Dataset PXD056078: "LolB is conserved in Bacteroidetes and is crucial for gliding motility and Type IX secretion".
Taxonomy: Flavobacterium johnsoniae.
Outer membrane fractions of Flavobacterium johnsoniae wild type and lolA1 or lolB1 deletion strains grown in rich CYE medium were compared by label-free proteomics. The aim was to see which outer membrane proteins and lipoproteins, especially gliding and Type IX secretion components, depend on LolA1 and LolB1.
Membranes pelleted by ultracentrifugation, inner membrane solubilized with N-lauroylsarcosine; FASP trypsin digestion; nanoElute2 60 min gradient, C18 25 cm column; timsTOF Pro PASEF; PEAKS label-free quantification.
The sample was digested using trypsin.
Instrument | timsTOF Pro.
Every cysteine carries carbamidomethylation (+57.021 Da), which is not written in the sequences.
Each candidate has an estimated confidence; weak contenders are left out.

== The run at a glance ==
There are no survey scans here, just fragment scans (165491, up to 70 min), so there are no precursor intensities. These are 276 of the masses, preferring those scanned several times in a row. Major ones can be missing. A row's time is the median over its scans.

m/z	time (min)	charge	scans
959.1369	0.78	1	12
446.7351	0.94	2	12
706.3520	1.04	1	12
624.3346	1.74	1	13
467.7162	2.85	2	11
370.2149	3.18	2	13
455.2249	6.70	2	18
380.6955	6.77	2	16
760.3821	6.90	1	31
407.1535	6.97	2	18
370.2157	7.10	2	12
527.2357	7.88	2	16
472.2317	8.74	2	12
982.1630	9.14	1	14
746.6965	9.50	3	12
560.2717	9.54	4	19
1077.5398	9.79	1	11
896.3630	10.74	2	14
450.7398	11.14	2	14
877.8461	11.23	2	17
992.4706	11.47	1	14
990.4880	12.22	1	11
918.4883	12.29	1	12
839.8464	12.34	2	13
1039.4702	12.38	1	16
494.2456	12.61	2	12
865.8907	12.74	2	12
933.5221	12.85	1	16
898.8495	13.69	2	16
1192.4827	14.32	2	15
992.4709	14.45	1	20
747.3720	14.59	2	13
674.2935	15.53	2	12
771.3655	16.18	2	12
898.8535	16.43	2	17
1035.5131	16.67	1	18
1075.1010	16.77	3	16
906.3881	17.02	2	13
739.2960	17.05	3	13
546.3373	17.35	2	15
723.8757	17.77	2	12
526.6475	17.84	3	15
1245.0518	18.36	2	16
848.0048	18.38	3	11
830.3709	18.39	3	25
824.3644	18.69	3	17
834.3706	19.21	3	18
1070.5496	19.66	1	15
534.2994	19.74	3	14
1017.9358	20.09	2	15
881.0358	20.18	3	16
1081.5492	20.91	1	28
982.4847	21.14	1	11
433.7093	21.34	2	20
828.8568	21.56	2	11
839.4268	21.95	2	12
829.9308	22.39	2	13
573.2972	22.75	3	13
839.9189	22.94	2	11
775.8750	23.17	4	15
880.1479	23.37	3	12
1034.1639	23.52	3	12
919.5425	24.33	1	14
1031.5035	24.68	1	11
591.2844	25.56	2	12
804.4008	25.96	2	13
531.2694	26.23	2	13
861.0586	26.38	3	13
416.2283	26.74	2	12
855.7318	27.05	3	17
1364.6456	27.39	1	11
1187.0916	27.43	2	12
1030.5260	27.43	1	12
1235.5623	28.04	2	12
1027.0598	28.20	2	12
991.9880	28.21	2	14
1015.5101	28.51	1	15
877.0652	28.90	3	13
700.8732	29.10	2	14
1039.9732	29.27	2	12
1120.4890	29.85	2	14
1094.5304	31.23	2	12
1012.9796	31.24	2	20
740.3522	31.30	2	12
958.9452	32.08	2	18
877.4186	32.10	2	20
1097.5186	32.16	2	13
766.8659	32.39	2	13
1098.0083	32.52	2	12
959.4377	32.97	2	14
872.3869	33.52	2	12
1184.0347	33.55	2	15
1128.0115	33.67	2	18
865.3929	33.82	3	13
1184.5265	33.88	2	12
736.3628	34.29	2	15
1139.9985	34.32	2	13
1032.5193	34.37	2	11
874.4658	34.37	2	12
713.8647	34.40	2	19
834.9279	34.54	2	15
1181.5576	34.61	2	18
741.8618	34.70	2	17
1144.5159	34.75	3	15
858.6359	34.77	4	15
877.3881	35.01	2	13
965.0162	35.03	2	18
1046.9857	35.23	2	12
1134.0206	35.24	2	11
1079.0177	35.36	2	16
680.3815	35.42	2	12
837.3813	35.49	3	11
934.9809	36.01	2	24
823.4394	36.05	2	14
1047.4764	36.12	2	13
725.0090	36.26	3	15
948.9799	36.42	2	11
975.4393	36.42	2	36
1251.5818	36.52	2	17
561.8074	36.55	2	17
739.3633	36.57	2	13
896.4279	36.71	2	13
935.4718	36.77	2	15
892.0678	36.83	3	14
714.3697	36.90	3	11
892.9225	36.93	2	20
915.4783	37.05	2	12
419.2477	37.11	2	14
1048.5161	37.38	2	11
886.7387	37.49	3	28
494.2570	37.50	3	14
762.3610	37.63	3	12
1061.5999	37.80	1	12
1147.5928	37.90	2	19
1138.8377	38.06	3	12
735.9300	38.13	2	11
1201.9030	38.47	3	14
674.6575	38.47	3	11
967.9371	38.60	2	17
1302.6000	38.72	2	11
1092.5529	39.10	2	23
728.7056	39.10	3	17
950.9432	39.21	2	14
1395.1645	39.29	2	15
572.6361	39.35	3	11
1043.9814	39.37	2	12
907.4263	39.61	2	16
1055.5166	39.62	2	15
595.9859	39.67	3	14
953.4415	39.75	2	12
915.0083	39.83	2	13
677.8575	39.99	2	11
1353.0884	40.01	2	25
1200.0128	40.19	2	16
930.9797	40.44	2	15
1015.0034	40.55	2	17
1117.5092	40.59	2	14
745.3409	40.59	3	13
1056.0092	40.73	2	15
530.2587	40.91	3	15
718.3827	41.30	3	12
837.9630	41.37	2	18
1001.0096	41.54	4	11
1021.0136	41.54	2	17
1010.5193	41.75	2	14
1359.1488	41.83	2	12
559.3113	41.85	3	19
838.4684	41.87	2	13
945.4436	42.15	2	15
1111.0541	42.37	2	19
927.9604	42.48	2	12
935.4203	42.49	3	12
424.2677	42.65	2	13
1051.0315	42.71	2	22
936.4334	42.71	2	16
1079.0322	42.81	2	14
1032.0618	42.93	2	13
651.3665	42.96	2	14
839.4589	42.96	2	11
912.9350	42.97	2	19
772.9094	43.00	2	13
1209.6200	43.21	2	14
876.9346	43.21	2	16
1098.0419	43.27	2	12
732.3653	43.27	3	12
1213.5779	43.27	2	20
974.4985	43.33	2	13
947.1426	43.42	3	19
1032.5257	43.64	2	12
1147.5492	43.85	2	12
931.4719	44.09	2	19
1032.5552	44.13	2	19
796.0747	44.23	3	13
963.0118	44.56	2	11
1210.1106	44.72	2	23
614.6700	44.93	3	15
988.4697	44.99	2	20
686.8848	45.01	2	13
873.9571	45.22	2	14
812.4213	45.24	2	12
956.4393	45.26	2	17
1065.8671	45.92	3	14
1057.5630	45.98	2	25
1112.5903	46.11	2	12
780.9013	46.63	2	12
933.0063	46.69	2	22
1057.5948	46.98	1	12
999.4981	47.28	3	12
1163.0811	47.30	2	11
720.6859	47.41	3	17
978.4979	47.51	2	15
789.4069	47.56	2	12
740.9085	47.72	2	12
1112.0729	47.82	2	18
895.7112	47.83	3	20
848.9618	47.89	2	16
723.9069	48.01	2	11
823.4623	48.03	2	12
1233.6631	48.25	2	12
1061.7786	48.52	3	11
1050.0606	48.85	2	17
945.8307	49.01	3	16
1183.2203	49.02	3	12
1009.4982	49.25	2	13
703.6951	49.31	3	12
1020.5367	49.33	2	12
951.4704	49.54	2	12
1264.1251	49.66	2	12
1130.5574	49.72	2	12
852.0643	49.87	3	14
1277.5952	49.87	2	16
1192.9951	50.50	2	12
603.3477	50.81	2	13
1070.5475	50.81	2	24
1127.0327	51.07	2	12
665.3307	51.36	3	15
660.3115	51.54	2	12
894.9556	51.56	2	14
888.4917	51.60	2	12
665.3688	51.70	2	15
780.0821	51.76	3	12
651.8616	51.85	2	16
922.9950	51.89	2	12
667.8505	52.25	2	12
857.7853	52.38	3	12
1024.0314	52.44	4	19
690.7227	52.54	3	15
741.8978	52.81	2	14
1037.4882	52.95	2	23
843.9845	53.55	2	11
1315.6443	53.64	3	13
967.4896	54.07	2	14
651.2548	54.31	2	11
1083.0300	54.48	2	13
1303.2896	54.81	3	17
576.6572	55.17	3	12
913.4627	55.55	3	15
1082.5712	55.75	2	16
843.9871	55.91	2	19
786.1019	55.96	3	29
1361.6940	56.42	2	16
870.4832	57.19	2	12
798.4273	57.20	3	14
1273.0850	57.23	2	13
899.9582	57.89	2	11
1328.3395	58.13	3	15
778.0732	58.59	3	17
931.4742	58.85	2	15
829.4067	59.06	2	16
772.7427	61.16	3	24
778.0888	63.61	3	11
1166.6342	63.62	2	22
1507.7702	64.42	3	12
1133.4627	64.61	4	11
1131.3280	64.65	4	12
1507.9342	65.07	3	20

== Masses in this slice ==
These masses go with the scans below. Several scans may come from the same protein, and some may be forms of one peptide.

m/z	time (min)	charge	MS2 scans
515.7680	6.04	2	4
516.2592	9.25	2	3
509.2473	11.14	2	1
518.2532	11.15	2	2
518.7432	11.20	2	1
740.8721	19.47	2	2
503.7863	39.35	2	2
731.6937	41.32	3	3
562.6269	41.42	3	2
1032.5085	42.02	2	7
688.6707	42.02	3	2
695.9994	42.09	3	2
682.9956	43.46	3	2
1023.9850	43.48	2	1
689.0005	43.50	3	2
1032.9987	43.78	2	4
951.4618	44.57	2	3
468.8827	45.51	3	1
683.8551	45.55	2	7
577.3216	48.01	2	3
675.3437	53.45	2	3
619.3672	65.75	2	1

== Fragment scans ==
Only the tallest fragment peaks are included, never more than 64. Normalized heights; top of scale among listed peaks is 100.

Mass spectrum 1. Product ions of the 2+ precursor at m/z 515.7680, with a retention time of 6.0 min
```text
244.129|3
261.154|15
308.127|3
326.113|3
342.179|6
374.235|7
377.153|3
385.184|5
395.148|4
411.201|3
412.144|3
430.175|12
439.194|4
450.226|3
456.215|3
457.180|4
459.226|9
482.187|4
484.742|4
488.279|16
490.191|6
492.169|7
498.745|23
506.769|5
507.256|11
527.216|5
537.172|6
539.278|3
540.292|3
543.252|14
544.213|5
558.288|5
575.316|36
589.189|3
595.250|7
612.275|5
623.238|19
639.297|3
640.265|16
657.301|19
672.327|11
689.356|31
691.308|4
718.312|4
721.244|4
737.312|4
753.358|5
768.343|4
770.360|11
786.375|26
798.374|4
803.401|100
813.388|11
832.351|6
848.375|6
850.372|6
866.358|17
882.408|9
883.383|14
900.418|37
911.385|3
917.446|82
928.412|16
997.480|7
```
Call: INNNSNINK (99%)
From: Outer membrane protein beta-barrel domain-containing protein (SAMN05444388_101630, A0A1M6QHY4)
Assigned peaks: y2+ at 261.154; y3+ at 374.235; y4+ at 488.279; y5+ at 575.316; y6+ at 689.356; y7+ at 803.401; y8+ at 917.446; y8++ at 459.226; b3+ at 342.179; b4+ at 456.215; b5+ at 543.252; b6+ at 657.301; y2-NH3+ at 244.129; y5-NH3+ at 558.288; y6-NH3+ at 672.327; y7-NH3+ at 786.375; y8-NH3+ at 900.418; y8-H2O++ at 450.226; b4-NH3+ at 439.194; b6-H2O+ at 639.297; b6-NH3+ at 640.265; b7-NH3+ at 753.358; precursor-H2O++ at 506.769; precursor-NH3++ at 507.256

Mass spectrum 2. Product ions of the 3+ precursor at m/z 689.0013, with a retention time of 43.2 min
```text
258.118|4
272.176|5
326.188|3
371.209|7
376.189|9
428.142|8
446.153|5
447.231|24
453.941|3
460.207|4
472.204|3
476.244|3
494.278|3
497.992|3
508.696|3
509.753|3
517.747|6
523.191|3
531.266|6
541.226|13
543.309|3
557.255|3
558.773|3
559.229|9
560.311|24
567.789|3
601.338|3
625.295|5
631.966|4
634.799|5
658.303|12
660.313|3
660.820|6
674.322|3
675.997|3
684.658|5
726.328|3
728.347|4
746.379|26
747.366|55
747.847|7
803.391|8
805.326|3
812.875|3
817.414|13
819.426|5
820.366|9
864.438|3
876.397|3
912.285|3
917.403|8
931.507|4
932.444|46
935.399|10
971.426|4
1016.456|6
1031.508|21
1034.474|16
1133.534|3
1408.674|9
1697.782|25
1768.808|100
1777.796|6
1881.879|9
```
Call: DGN(+0.98)GTIVYNVVDAGEIASNR (90%)
From: Outer membrane protein beta-barrel domain-containing protein (SAMN05444388_101630, A0A1M6QHY4)
Assigned peaks: y3+ at 376.189; y4+ at 447.231; y5+ at 560.311; y7+ at 746.379; y8+ at 817.414; y9+ at 932.444; y10+ at 1031.508; b5+ at 446.153; b6+ at 559.229; b7+ at 658.303; b9+ at 935.399; b10+ at 1034.474; b11+ at 1133.534; b5-H2O+ at 428.142; b6-H2O+ at 541.226; b9-H2O+ at 917.403; b10-H2O+ at 1016.456

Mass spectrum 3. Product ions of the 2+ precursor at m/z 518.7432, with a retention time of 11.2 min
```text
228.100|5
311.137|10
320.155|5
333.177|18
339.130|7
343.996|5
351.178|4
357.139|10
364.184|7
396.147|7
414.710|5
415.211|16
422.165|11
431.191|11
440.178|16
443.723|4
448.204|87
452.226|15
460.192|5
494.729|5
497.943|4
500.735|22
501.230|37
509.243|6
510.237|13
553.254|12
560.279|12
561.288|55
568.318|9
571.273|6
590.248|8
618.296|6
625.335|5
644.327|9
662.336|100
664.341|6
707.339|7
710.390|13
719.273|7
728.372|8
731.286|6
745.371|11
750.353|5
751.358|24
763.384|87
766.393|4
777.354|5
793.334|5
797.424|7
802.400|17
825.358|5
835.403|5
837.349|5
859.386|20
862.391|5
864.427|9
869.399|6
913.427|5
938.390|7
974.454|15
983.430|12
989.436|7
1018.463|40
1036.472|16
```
Call: DGTTTLN(+0.98)GEK (99%)
From: Outer membrane protein beta-barrel domain-containing protein (SAMN05444388_101630, A0A1M6QHY4)
Assigned peaks: y3+ at 333.177; y4+ at 448.204; y5+ at 561.288; y6+ at 662.336; y7+ at 763.384; y8+ at 864.427; y6-H2O+ at 644.327; y7-H2O+ at 745.371; y9-H2O++ at 452.226; b4-H2O+ at 357.139; b6-H2O+ at 571.273

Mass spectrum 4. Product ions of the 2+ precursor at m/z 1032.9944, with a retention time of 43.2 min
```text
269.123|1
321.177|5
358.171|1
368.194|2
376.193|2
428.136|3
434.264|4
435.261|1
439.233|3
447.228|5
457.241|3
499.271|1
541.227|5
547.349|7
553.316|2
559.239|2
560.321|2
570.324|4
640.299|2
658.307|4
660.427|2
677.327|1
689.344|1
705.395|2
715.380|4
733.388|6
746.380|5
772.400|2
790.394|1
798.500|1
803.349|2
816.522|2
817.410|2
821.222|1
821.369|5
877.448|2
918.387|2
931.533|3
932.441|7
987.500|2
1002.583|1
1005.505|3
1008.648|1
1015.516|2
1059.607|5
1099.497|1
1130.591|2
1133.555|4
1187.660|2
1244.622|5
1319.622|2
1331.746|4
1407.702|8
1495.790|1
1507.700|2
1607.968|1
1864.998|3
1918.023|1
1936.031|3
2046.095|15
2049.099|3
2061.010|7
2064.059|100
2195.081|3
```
Same neutral mass as scan 2, in a different charge state and at about the same time. The peaks in common include that scan's b7+, b11+, y3+, y4+, y5+, y7+, y8+ and y9+.
Call: DGN(+0.98)GTIVYNVVDAGEIASNR (90%)
From: Outer membrane protein beta-barrel domain-containing protein (SAMN05444388_101630, A0A1M6QHY4)
Assigned peaks: y3+ at 376.193; y4+ at 447.228; y5+ at 560.321; y6+ at 689.344; y7+ at 746.380; y8+ at 817.410; y9+ at 932.441; y11+ at 1130.591; y12+ at 1244.622; y13+ at 1407.702; b6+ at 559.239; b7+ at 658.307; b8+ at 821.369; b11+ at 1133.555; b13+ at 1319.622; b5-H2O+ at 428.136; b6-H2O+ at 541.227; b7-H2O+ at 640.299; b8-H2O+ at 803.349; b9-NH3+ at 918.387

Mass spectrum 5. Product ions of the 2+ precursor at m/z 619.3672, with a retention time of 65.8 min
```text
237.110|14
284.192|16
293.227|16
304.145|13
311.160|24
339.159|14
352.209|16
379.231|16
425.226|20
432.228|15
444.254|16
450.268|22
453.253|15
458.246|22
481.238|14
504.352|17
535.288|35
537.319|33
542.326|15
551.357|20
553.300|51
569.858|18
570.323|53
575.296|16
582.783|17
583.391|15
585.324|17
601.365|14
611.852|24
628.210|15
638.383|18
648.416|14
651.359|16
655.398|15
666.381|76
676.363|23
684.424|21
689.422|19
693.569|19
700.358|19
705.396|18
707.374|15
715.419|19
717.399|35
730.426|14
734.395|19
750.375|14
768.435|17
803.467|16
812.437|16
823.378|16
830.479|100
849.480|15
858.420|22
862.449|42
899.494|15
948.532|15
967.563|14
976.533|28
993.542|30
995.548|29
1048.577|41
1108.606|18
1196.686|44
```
Call: TLNAGLIFYIL (90%)
From: Outer membrane protein beta-barrel domain-containing protein (SAMN05444388_101630, A0A1M6QHY4)
Assigned peaks: b6+ at 570.323; b8+ at 830.479; b9+ at 993.542; b6-NH3+ at 553.300; b7-NH3+ at 666.381; b9-NH3+ at 976.533; a6+ at 542.326

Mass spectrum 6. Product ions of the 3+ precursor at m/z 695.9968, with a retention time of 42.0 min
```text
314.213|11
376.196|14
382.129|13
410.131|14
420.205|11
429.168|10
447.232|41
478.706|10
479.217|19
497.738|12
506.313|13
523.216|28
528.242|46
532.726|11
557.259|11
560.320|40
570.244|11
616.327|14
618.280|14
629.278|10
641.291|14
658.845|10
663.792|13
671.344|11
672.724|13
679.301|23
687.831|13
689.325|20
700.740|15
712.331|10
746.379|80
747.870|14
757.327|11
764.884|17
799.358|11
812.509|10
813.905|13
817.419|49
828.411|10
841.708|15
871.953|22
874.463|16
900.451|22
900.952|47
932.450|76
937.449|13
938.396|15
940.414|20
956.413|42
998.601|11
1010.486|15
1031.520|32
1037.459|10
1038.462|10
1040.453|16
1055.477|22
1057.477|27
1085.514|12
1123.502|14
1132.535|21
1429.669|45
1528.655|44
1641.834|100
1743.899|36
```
Call: unknown

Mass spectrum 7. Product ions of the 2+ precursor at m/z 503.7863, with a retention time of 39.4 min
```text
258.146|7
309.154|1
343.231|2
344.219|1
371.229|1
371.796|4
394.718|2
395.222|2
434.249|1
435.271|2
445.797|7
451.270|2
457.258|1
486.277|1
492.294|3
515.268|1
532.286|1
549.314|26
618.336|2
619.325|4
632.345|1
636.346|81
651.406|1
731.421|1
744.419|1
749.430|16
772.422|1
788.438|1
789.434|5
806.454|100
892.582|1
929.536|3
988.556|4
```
Call: SLGLSGGFLR (99%)
From: Outer membrane protein beta-barrel domain-containing protein (SAMN05444388_101630, A0A1M6QHY4)
Assigned peaks: y3+ at 435.271; y4+ at 492.294; y5+ at 549.314; y6+ at 636.346; y7+ at 749.430; y8+ at 806.454; b3+ at 258.146; b4+ at 371.229; y5-NH3+ at 532.286; y6-H2O+ at 618.336; y6-NH3+ at 619.325; y7-H2O+ at 731.421; y8-H2O+ at 788.438; y9-H2O++ at 451.270; a4+ at 343.231

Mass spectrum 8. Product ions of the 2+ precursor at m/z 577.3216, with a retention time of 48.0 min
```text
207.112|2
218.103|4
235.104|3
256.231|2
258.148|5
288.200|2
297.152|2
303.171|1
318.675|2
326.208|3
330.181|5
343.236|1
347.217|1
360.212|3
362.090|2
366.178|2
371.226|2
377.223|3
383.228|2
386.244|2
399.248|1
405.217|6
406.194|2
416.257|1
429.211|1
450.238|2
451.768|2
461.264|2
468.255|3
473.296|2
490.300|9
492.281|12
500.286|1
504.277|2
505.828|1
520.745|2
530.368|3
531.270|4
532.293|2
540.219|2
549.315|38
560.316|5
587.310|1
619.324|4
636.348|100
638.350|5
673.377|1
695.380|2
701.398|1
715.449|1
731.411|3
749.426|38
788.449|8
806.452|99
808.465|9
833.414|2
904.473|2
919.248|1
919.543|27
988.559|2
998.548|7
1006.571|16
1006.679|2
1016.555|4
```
Relative to scan 7, this peptide measures about 147.07 Da heavier. The peaks in common include that scan's y5+, y6+, y7+ and y8+. Moved by the same mass: scan 7's b3+ to 405.217 (b4+ here).
Call: FSLGLSGGFLR (99%)
From: Outer membrane protein beta-barrel domain-containing protein (SAMN05444388_101630, A0A1M6QHY4)
Assigned peaks: y2+ at 288.200; y5+ at 549.315; y6+ at 636.348; y6++ at 318.675; y7+ at 749.426; y8+ at 806.452; y9+ at 919.543; y10+ at 1006.571; b2+ at 235.104; b4+ at 405.217; y5-NH3+ at 532.293; y6-NH3+ at 619.324; y7-H2O+ at 731.411; y8-H2O+ at 788.449; y10-H2O+ at 988.559; b3-H2O+ at 330.181; b5-H2O+ at 500.286; b6-H2O+ at 587.310; a2+ at 207.112; internal-SLGL at 371.226

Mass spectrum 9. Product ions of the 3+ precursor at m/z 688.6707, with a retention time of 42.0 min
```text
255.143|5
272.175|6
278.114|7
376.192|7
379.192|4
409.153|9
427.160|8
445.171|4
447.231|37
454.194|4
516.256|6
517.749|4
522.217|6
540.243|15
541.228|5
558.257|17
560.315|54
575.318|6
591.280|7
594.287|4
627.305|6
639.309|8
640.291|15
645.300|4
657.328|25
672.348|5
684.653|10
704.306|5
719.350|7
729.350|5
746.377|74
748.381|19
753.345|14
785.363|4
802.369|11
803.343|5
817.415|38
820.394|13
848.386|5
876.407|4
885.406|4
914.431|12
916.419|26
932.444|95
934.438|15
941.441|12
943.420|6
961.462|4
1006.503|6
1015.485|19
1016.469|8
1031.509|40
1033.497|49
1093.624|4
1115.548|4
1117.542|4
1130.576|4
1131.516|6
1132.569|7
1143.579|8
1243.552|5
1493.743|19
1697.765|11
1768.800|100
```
Relative to scan 4, this peptide measures about 0.98 Da lighter. Shared peaks include scan 4's y3+, y4+, y5+, y7+, y8+, y9+ and y11+. Moved by the same mass: scan 4's b6+ to 558.257, b7+ to 657.328, b8+ to 820.394, b11+ to 1132.569.
Call: DGNGTIVYNVVDAGEIASNR (99%)
From: Outer membrane protein beta-barrel domain-containing protein (SAMN05444388_101630, A0A1M6QHY4)
Assigned peaks: y3+ at 376.192; y4+ at 447.231; y5+ at 560.315; y7+ at 746.377; y8+ at 817.415; y9+ at 932.444; y10+ at 1031.509; y10++ at 516.256; y11+ at 1130.576; b5+ at 445.171; b6+ at 558.257; b7+ at 657.328; b8+ at 820.394; b9+ at 934.438; b10+ at 1033.497; b11+ at 1132.569; y7-NH3+ at 729.350; y9-H2O+ at 914.431; b5-H2O+ at 427.160; b6-H2O+ at 540.243; b6-NH3+ at 541.228; b7-H2O+ at 639.309; b7-NH3+ at 640.291; b8-H2O+ at 802.369; b8-NH3+ at 803.343; b9-H2O+ at 916.419; b10-H2O+ at 1015.485; b10-NH3+ at 1016.469; b11-NH3+ at 1115.548; internal-YN at 278.114

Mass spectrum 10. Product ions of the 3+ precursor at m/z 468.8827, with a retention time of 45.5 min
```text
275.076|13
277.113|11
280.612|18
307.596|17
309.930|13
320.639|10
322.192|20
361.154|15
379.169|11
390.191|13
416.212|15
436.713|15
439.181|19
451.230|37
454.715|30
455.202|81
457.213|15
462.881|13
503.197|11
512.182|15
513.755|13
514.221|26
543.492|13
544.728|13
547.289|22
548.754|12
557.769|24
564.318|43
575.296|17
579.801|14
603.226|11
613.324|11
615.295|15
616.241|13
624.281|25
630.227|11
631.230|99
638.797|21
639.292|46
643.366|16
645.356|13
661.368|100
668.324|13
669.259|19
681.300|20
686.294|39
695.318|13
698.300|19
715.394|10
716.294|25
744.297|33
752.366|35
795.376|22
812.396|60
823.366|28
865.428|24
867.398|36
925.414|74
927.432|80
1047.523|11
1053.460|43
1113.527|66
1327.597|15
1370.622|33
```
Call: QYSVDLPIEFR with a calcium ion in place of two protons (+37.947 Da); the site is not settled (90%)
From: Outer membrane protein beta-barrel domain-containing protein (SAMN05444388_101630, A0A1M6QHY4)
Assigned peaks: y2+ at 322.192; y3+ at 451.230; y4+ at 564.318; y5+ at 661.368; y7+ at 927.432; y8++ at 513.755; y9+ at 1113.527; y10++ at 638.797; b3+ at 379.169; b6+ at 744.297; y4-NH3+ at 547.289; y5-H2O+ at 643.366; y7-H2O++ at 455.202; y9-NH3++ at 548.754; b3-H2O+ at 361.154; a6+ at 716.294; precursor-H2O+++ at 462.881

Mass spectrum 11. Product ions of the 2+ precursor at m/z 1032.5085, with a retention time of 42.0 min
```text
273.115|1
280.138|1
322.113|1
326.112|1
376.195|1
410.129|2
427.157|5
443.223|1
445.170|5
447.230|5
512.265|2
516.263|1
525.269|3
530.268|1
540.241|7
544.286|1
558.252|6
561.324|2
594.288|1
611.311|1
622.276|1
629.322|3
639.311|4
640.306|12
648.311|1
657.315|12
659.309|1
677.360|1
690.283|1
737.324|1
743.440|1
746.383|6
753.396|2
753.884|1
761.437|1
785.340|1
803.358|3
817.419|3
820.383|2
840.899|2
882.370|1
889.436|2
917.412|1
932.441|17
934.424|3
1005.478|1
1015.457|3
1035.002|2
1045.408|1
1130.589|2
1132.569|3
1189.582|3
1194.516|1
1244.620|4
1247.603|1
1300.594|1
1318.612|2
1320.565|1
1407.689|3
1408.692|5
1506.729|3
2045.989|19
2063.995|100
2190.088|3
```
The same neutral mass as scan 9, at another charge and at about the same time. Shared peaks include scan 9's b11+, y3+, y4+, y7+, y8+, y9+, y10++ and y11+.
Call: DGNGTIVYNVVDAGEIASNR (99%)
From: Outer membrane protein beta-barrel domain-containing protein (SAMN05444388_101630, A0A1M6QHY4)
Assigned peaks: y3+ at 376.195; y4+ at 447.230; y7+ at 746.383; y8+ at 817.419; y9+ at 932.441; y10++ at 516.263; y11+ at 1130.589; y12+ at 1244.620; y13+ at 1407.689; y14+ at 1506.729; y14++ at 753.884; b5+ at 445.170; b6+ at 558.252; b7+ at 657.315; b8+ at 820.383; b9+ at 934.424; b11+ at 1132.569; b12+ at 1247.603; b13+ at 1318.612; b4-H2O+ at 326.112; b5-H2O+ at 427.157; b6-H2O+ at 540.241; b7-H2O+ at 639.311; b7-NH3+ at 640.306; b8-NH3+ at 803.358; b9-NH3+ at 917.412; b13-H2O+ at 1300.594; a7+ at 629.322; precursor+ at 2063.995; y13+ M+1 at 1408.692

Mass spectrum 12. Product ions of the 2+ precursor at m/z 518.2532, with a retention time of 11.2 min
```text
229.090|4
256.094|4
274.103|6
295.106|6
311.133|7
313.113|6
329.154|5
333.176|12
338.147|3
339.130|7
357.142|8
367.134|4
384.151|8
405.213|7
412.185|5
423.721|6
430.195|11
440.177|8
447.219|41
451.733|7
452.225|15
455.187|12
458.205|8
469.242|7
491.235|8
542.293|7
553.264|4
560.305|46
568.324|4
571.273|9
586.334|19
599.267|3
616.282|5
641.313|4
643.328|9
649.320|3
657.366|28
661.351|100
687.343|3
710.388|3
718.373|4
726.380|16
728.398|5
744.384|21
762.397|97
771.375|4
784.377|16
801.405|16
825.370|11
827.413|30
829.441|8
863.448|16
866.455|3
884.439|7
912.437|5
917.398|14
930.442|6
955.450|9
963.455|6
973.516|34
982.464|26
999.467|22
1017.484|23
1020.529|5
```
Compared with scan 3, this peptide measures about 0.98 Da lighter. Shared peaks include scan 3's y3+. Moved by the same mass: scan 3's y4+ to 447.219, y5+ to 560.305, y6+ to 661.351, y7+ to 762.397, y8+ to 863.448.
Call: DGTTTLNGEK (99%)
From: Outer membrane protein beta-barrel domain-containing protein (SAMN05444388_101630, A0A1M6QHY4)
Assigned peaks: y3+ at 333.176; y4+ at 447.219; y5+ at 560.305; y6+ at 661.351; y7+ at 762.397; y8+ at 863.448; b3+ at 274.103; y4-NH3+ at 430.195; y5-H2O+ at 542.293; y7-H2O+ at 744.384; y9-H2O++ at 451.733; y9-NH3++ at 452.225; b3-H2O+ at 256.094; b4-H2O+ at 357.142; b6-H2O+ at 571.273

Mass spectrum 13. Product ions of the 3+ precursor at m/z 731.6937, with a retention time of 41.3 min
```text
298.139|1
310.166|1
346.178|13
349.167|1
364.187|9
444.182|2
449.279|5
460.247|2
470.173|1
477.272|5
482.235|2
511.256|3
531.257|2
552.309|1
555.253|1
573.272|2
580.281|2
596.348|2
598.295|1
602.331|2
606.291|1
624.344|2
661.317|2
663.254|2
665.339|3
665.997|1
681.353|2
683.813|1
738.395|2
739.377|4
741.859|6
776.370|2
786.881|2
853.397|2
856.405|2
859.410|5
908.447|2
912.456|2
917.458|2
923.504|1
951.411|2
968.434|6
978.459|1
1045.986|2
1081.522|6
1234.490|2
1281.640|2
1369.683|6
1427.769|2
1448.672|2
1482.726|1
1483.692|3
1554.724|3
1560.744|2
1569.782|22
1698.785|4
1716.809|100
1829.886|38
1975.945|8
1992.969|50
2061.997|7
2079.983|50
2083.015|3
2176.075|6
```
Call: LSYLFSNSSILDDGENKYK (99%)
From: Outer membrane protein beta-barrel domain-containing protein (SAMN05444388_101630, A0A1M6QHY4)
Assigned peaks: y4+ at 552.309; y5+ at 681.353; y7+ at 853.397; y8+ at 968.434; y9+ at 1081.522; y11+ at 1281.640; y13+ at 1482.726; y13++ at 741.859; y15+ at 1716.809; y16+ at 1829.886; y17+ at 1992.969; y18+ at 2079.983; b3+ at 364.187; b4+ at 477.272; b5+ at 624.344; b8+ at 912.456; y8-NH3+ at 951.411; y14-H2O++ at 776.370; y15-H2O+ at 1698.785; y17-NH3+ at 1975.945; y18-H2O+ at 2061.997; b3-H2O+ at 346.178; a4+ at 449.279; a5+ at 596.348; internal-SYLF at 511.256

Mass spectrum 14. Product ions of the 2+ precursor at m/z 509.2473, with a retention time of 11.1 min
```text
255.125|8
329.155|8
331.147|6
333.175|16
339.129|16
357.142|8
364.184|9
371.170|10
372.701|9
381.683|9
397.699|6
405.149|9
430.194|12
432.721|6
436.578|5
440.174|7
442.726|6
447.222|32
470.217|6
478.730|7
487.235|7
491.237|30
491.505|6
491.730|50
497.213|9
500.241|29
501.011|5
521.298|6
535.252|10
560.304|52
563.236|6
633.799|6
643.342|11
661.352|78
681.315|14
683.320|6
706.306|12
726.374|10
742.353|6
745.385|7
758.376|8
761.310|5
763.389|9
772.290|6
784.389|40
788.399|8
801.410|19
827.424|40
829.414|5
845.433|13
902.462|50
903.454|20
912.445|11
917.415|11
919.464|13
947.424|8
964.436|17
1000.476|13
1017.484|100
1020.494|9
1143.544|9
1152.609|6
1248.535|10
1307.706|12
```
Relative to scan 12, this peptide measures about 18.01 Da lighter. Recurring here: that scan's y3+, y4+, y5+ and y6+. Shifted by that mass: that scan's y8+ to 845.433.
Call: DGTT(-18.01)TLNGEK (80%) / DGT(-18.01)TTLNGEK (5%)
From: Outer membrane protein beta-barrel domain-containing protein (SAMN05444388_101630, A0A1M6QHY4)
Assigned peaks (best match): y3+ at 333.175; y4+ at 447.222; y5+ at 560.304; y6+ at 661.352; y7++ at 372.701; y8+ at 845.433; y9+ at 902.462; b4+ at 357.142; y4-NH3+ at 430.194; y6-H2O+ at 643.342; y7-H2O+ at 726.374; y7-NH3++ at 364.184; y8-H2O+ at 827.424; y9-H2O++ at 442.726; b4-H2O+ at 339.129; b5-H2O+ at 440.174; precursor-H2O++ at 500.241; precursor+ at 1017.484

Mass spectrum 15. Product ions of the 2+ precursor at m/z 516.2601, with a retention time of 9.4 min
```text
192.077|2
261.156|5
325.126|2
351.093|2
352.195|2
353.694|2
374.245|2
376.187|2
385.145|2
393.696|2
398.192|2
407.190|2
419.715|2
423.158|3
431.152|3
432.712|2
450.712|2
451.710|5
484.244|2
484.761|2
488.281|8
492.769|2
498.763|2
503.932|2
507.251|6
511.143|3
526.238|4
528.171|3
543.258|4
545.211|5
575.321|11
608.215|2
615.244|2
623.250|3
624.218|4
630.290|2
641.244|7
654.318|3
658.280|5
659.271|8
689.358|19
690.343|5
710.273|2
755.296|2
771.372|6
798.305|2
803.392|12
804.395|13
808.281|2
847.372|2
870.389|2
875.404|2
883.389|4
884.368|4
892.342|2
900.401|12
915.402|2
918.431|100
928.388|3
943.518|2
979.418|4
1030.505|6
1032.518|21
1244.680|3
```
Relative to scan 1, the neutral mass is about 0.98 Da heavier. The peaks in common include scan 1's y2+, y3+, y4+, y5+ and y6+. Shifted by that mass: scan 1's b6+ to 658.280, y7+ to 804.395, y8+ to 918.431.
Call: INN(+0.98)NSNINK (70%) / INNN(+0.98)SNINK (15%) / IN(+0.98)NNSNINK (10%)
From: Outer membrane protein beta-barrel domain-containing protein (SAMN05444388_101630, A0A1M6QHY4)
Assigned peaks (best match): y2+ at 261.156; y3+ at 374.245; y4+ at 488.281; y5+ at 575.321; y6+ at 689.358; y7+ at 804.395; y8+ at 918.431; b6+ at 658.280; b7+ at 771.372; y7-H2O++ at 393.696; y8-H2O+ at 900.401; y8-H2O++ at 450.712; b6-NH3+ at 641.244; a6+ at 630.290; precursor-H2O++ at 507.251; internal-NN(+0.98)NS at 431.152

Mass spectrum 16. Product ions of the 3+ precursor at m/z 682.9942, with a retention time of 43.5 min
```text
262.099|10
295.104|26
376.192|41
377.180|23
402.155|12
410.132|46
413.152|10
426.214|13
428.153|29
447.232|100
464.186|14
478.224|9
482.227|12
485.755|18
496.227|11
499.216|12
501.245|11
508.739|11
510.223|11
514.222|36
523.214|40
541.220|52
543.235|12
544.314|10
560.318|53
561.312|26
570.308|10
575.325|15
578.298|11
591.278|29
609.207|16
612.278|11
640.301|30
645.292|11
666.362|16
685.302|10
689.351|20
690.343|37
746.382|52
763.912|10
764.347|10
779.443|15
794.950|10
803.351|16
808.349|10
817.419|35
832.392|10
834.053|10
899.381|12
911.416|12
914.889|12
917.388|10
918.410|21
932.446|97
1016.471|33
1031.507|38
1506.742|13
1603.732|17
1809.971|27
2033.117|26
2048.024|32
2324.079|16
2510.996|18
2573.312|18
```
Relative to scan 9, the neutral mass is about 17.03 Da lighter. Recurring here: scan 9's y3+, y4+, y5+, y7+, y8+, y9+ and y10+. Moved by the same mass: scan 9's b6+ to 541.220, b7+ to 640.301, b8+ to 803.351, b9+ to 917.388, b10+ to 1016.471.
Call: DGN(-17.03)GTIVYNVVDAGEIASNR (70%) / another sequence or form (30%)
From: Outer membrane protein beta-barrel domain-containing protein (SAMN05444388_101630, A0A1M6QHY4), if the peptide is right
Assigned peaks: y3+ at 376.192; y4+ at 447.232; y5+ at 560.318; y6+ at 689.351; y7+ at 746.382; y8+ at 817.419; y9+ at 932.446; y10+ at 1031.507; y14+ at 1506.742; b6+ at 541.220; b7+ at 640.301; b8+ at 803.351; b9+ at 917.388; b10+ at 1016.471; b5-H2O+ at 410.132; b6-H2O+ at 523.214; b9-H2O+ at 899.381; internal-VYN at 377.180

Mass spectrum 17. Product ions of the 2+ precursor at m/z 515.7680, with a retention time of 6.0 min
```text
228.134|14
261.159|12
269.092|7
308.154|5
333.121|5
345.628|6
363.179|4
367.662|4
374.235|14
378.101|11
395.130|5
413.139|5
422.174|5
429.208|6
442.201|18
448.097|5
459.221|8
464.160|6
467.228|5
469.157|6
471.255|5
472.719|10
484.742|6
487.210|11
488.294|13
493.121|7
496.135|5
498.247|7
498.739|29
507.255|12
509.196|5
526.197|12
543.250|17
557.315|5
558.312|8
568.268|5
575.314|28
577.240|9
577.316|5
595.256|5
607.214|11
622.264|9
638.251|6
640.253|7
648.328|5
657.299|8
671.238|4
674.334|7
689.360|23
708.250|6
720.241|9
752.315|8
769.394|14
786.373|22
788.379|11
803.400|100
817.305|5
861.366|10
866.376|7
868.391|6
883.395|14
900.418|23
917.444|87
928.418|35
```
The same precursor as scan 1 and at about the same time. The peaks in common include scan 1's b6+, y2+, y3+, y5+, y6+, y7+, y8+ and y8++.
Call: INNNSNINK (99%)
From: Outer membrane protein beta-barrel domain-containing protein (SAMN05444388_101630, A0A1M6QHY4)
Assigned peaks: y2+ at 261.159; y3+ at 374.235; y5+ at 575.314; y6+ at 689.360; y7+ at 803.400; y8+ at 917.444; y8++ at 459.221; b2+ at 228.134; b5+ at 543.250; b6+ at 657.299; y4-NH3+ at 471.255; y5-H2O+ at 557.315; y7-NH3+ at 786.373; y8-NH3+ at 900.418; precursor-NH3++ at 507.255; internal-NSNI at 429.208

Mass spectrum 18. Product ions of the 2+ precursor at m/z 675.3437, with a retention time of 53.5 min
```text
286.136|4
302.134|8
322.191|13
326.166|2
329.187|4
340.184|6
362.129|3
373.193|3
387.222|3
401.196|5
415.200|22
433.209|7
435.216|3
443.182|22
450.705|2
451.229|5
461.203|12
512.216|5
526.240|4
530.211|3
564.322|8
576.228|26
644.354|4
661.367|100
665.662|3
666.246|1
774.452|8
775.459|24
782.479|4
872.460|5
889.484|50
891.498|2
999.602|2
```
Against scan 10, the neutral mass is about 54.95 Da lighter. The peaks in common include scan 10's y2+, y3+, y4+ and y5+.
Call: (-17.03)-QYSVDLPIEFR (99%)
From: Outer membrane protein beta-barrel domain-containing protein (SAMN05444388_101630, A0A1M6QHY4)
Assigned peaks: y2+ at 322.191; y3+ at 451.229; y4+ at 564.322; y5+ at 661.367; y6+ at 774.452; y7+ at 889.484; b3+ at 362.129; b4+ at 461.203; b5+ at 576.228; y7-NH3+ at 872.460; a4+ at 433.209; internal-SVD at 302.134; internal-PIE at 340.184

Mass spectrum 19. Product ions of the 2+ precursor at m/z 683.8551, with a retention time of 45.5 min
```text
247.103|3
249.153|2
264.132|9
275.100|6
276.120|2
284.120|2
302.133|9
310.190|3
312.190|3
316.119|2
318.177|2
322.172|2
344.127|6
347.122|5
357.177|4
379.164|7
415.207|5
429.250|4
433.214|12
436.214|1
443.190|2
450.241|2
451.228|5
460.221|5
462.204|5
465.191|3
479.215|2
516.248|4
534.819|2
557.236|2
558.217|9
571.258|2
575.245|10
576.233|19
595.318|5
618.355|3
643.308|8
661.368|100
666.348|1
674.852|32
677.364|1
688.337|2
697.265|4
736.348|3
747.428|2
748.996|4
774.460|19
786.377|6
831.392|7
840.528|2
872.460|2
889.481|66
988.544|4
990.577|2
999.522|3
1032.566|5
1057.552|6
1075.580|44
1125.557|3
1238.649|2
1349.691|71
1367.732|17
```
Compared with scan 18, the neutral mass is about 17.02 Da heavier. Recurring here: scan 18's y3+, y5+, y6+ and y7+.
Call: QYSVDLPIEFR (99%)
From: Outer membrane protein beta-barrel domain-containing protein (SAMN05444388_101630, A0A1M6QHY4)
Assigned peaks: y3+ at 451.228; y5+ at 661.368; y6+ at 774.460; y7+ at 889.481; y8+ at 988.544; y9+ at 1075.580; y10+ at 1238.649; b3+ at 379.164; y3-H2O+ at 433.214; y7-NH3+ at 872.460; y9-H2O+ at 1057.552; b2-NH3+ at 275.100; b4-H2O+ at 460.221; b5-H2O+ at 575.245; b5-NH3+ at 576.233; b6-H2O+ at 688.337; b7-NH3+ at 786.377; a2+ at 264.132; precursor-H2O++ at 674.852; internal-SVD at 302.133

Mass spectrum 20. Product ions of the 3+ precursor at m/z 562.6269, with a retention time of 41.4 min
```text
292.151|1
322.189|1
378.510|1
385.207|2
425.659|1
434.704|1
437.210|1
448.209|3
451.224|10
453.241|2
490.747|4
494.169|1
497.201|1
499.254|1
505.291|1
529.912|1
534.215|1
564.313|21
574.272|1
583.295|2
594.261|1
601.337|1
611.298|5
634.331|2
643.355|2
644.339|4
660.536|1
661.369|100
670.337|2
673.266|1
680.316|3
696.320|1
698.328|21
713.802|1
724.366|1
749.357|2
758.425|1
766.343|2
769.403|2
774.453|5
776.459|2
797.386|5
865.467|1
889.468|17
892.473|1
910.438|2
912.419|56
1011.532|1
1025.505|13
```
Compared with scan 19, the neutral mass is about 319.16 Da heavier. Recurring here: that scan's y3+, y5+, y6+ and y7+. Moved by the same mass: that scan's b3+ to 698.328 (b5+ here).
Call: YRQYSVDLPIEFR (99%)
From: Outer membrane protein beta-barrel domain-containing protein (SAMN05444388_101630, A0A1M6QHY4)
Assigned peaks: y2+ at 322.189; y3+ at 451.224; y4+ at 564.313; y5+ at 661.369; y6+ at 774.453; y7+ at 889.468; b4+ at 611.298; b5+ at 698.328; b6+ at 797.386; b7+ at 912.419; b8+ at 1025.505; y5-H2O+ at 643.355; y5-NH3+ at 644.339; b4-NH3+ at 594.261; b5-H2O+ at 680.316; b7-NH3++ at 448.209; a4+ at 583.295; a6+ at 769.403

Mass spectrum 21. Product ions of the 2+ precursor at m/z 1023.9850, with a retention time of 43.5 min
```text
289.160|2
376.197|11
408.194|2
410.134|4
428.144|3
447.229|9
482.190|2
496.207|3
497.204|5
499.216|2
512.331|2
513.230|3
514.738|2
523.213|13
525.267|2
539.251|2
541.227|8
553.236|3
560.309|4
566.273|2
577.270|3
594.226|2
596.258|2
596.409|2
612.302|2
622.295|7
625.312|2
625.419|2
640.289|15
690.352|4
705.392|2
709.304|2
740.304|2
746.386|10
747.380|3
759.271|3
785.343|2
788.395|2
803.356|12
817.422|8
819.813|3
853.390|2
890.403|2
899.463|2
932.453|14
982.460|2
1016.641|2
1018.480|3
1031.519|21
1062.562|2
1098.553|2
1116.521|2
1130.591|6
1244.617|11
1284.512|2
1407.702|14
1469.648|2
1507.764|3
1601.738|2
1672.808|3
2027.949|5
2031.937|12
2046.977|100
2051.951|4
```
Relative to scan 9, the neutral mass is about 17.03 Da lighter. Shared peaks include that scan's y3+, y4+, y5+, y7+, y8+, y9+, y10+ and y11+. Shifted by that mass: that scan's b5+ to 428.144, b6+ to 541.227, b7+ to 640.289, b8+ to 803.356.
Call: DGN(-17.03)GTIVYNVVDAGEIASNR (70%) / another sequence or form (30%)
From: Outer membrane protein beta-barrel domain-containing protein (SAMN05444388_101630, A0A1M6QHY4), if the peptide is right
Assigned peaks: y2+ at 289.160; y3+ at 376.197; y4+ at 447.229; y5+ at 560.309; y7+ at 746.386; y8+ at 817.422; y9+ at 932.453; y10+ at 1031.519; y11+ at 1130.591; y12+ at 1244.617; y13+ at 1407.702; b5+ at 428.144; b6+ at 541.227; b7+ at 640.289; b8+ at 803.356; b5-H2O+ at 410.134; b6-H2O+ at 523.213; b7-H2O+ at 622.295; b8-H2O+ at 785.343; b15-H2O+ at 1469.648; a6+ at 513.230; a7+ at 612.302; precursor+ at 2046.977

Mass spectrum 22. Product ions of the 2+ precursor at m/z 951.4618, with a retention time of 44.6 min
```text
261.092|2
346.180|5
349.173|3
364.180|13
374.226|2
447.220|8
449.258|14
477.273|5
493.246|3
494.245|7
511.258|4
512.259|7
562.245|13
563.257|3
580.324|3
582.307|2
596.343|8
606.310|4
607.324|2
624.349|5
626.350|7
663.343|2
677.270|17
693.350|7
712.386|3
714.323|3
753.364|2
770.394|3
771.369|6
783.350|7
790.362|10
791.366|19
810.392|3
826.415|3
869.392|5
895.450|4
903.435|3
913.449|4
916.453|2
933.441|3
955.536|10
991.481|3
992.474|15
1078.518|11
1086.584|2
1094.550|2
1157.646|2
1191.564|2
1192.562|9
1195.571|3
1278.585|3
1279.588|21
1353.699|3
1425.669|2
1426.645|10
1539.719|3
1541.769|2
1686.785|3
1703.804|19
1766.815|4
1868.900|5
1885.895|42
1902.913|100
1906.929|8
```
Compared with scan 13, this peptide measures about 291.15 Da lighter. Shared peaks include that scan's b3+, b4+ and b5+. Shifted by that mass: that scan's y7+ to 562.245 (y5+ here), y8+ to 677.270 (y6+ here), y9+ to 790.362 (y7+ here), y13+ to 1191.564 (y11+ here), y15+ to 1425.669 (y13+ here).
Call: LSYLFSNSSILDDGENK (99%)
From: Outer membrane protein beta-barrel domain-containing protein (SAMN05444388_101630, A0A1M6QHY4)
Assigned peaks: y4+ at 447.220; y5+ at 562.245; y6+ at 677.270; y7+ at 790.362; y8+ at 903.435; y11+ at 1191.564; y12+ at 1278.585; y13+ at 1425.669; b3+ at 364.180; b4+ at 477.273; b5+ at 624.349; b3-H2O+ at 346.180; b6-H2O+ at 693.350; b10-H2O+ at 1094.550; a5+ at 596.343

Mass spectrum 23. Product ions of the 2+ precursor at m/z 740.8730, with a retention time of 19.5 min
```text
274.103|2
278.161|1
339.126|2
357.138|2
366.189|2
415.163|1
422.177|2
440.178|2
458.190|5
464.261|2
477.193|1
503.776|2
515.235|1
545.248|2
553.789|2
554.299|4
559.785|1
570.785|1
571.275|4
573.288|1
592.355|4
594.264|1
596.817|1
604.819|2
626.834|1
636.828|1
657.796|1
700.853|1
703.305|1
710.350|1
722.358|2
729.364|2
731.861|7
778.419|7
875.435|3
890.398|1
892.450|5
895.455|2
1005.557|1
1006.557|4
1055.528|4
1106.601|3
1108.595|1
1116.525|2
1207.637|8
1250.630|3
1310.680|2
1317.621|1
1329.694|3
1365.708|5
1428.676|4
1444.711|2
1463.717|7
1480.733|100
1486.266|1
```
Relative to scan 12, the neutral mass is about 445.24 Da heavier. Recurring here: that scan's b3+. Shifted by that mass: that scan's y3+ to 778.419 (y7+ here), y4+ to 892.450 (y8+ here), y5+ to 1005.557 (y9+ here), y6+ to 1106.601 (y10+ here), y7+ to 1207.637 (y11+ here).
Call: DGTTTLNGEKVSMK (99%)
From: Outer membrane protein beta-barrel domain-containing protein (SAMN05444388_101630, A0A1M6QHY4)
Assigned peaks: y4+ at 464.261; y5+ at 592.355; y7+ at 778.419; y8+ at 892.450; y9+ at 1005.557; y10+ at 1106.601; y10++ at 553.789; y11+ at 1207.637; y13+ at 1365.708; b3+ at 274.103; y8-NH3+ at 875.435; b4-H2O+ at 357.138; b5-H2O+ at 458.190; b6-H2O+ at 571.275; b13-NH3+ at 1317.621; precursor-H2O++ at 731.861; precursor+ at 1480.733

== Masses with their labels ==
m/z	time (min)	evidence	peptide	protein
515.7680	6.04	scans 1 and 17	INNNSNINK	Outer membrane protein beta-barrel domain-containing protein (A0A1M6QHY4)
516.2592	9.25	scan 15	INN(+0.98)NSNINK (site uncertain)	Outer membrane protein beta-barrel domain-containing protein (A0A1M6QHY4)
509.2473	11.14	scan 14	DGTT(-18.01)TLNGEK (site uncertain)	Outer membrane protein beta-barrel domain-containing protein (A0A1M6QHY4)
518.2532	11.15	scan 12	DGTTTLNGEK	Outer membrane protein beta-barrel domain-containing protein (A0A1M6QHY4)
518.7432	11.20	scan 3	DGTTTLN(+0.98)GEK	Outer membrane protein beta-barrel domain-containing protein (A0A1M6QHY4)
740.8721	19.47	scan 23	DGTTTLNGEKVSMK	Outer membrane protein beta-barrel domain-containing protein (A0A1M6QHY4)
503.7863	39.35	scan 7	SLGLSGGFLR	Outer membrane protein beta-barrel domain-containing protein (A0A1M6QHY4)
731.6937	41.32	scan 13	LSYLFSNSSILDDGENKYK	Outer membrane protein beta-barrel domain-containing protein (A0A1M6QHY4)
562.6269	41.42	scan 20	YRQYSVDLPIEFR	Outer membrane protein beta-barrel domain-containing protein (A0A1M6QHY4)
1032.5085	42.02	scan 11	DGNGTIVYNVVDAGEIASNR	Outer membrane protein beta-barrel domain-containing protein (A0A1M6QHY4)
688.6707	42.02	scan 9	DGNGTIVYNVVDAGEIASNR	Outer membrane protein beta-barrel domain-containing protein (A0A1M6QHY4)
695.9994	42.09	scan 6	unknown	-
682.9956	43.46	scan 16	DGN(-17.03)GTIVYNVVDAGEIASNR (uncertain)	Outer membrane protein beta-barrel domain-containing protein (A0A1M6QHY4), if the peptide is right
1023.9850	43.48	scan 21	DGN(-17.03)GTIVYNVVDAGEIASNR (uncertain)	Outer membrane protein beta-barrel domain-containing protein (A0A1M6QHY4), if the peptide is right
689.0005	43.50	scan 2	DGN(+0.98)GTIVYNVVDAGEIASNR	Outer membrane protein beta-barrel domain-containing protein (A0A1M6QHY4)
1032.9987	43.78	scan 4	DGN(+0.98)GTIVYNVVDAGEIASNR	Outer membrane protein beta-barrel domain-containing protein (A0A1M6QHY4)
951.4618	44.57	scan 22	LSYLFSNSSILDDGENK	Outer membrane protein beta-barrel domain-containing protein (A0A1M6QHY4)
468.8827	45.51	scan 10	QYSVDLPIEFR with a calcium ion in place of two protons (+37.947 Da) (unlocalised)	Outer membrane protein beta-barrel domain-containing protein (A0A1M6QHY4)
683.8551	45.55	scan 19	QYSVDLPIEFR	Outer membrane protein beta-barrel domain-containing protein (A0A1M6QHY4)
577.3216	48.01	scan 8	FSLGLSGGFLR	Outer membrane protein beta-barrel domain-containing protein (A0A1M6QHY4)
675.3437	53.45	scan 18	(-17.03)-QYSVDLPIEFR	Outer membrane protein beta-barrel domain-containing protein (A0A1M6QHY4)
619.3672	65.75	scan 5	TLNAGLIFYIL	Outer membrane protein beta-barrel domain-containing protein (A0A1M6QHY4)

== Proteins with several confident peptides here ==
- Scans 1, 2, 3, 4, 5, 7, 8, 9, 10, 11, 12, 13, 14, 15, 17, 18, 19, 20, 22 and 23: 11 peptides of Outer membrane protein beta-barrel domain-containing protein (SAMN05444388_101630, A0A1M6QHY4). These scans cover residues 62-72, 104-136, 156-183 and 211-235 of its 235 residues. Scans 16 and 21 may belong here too.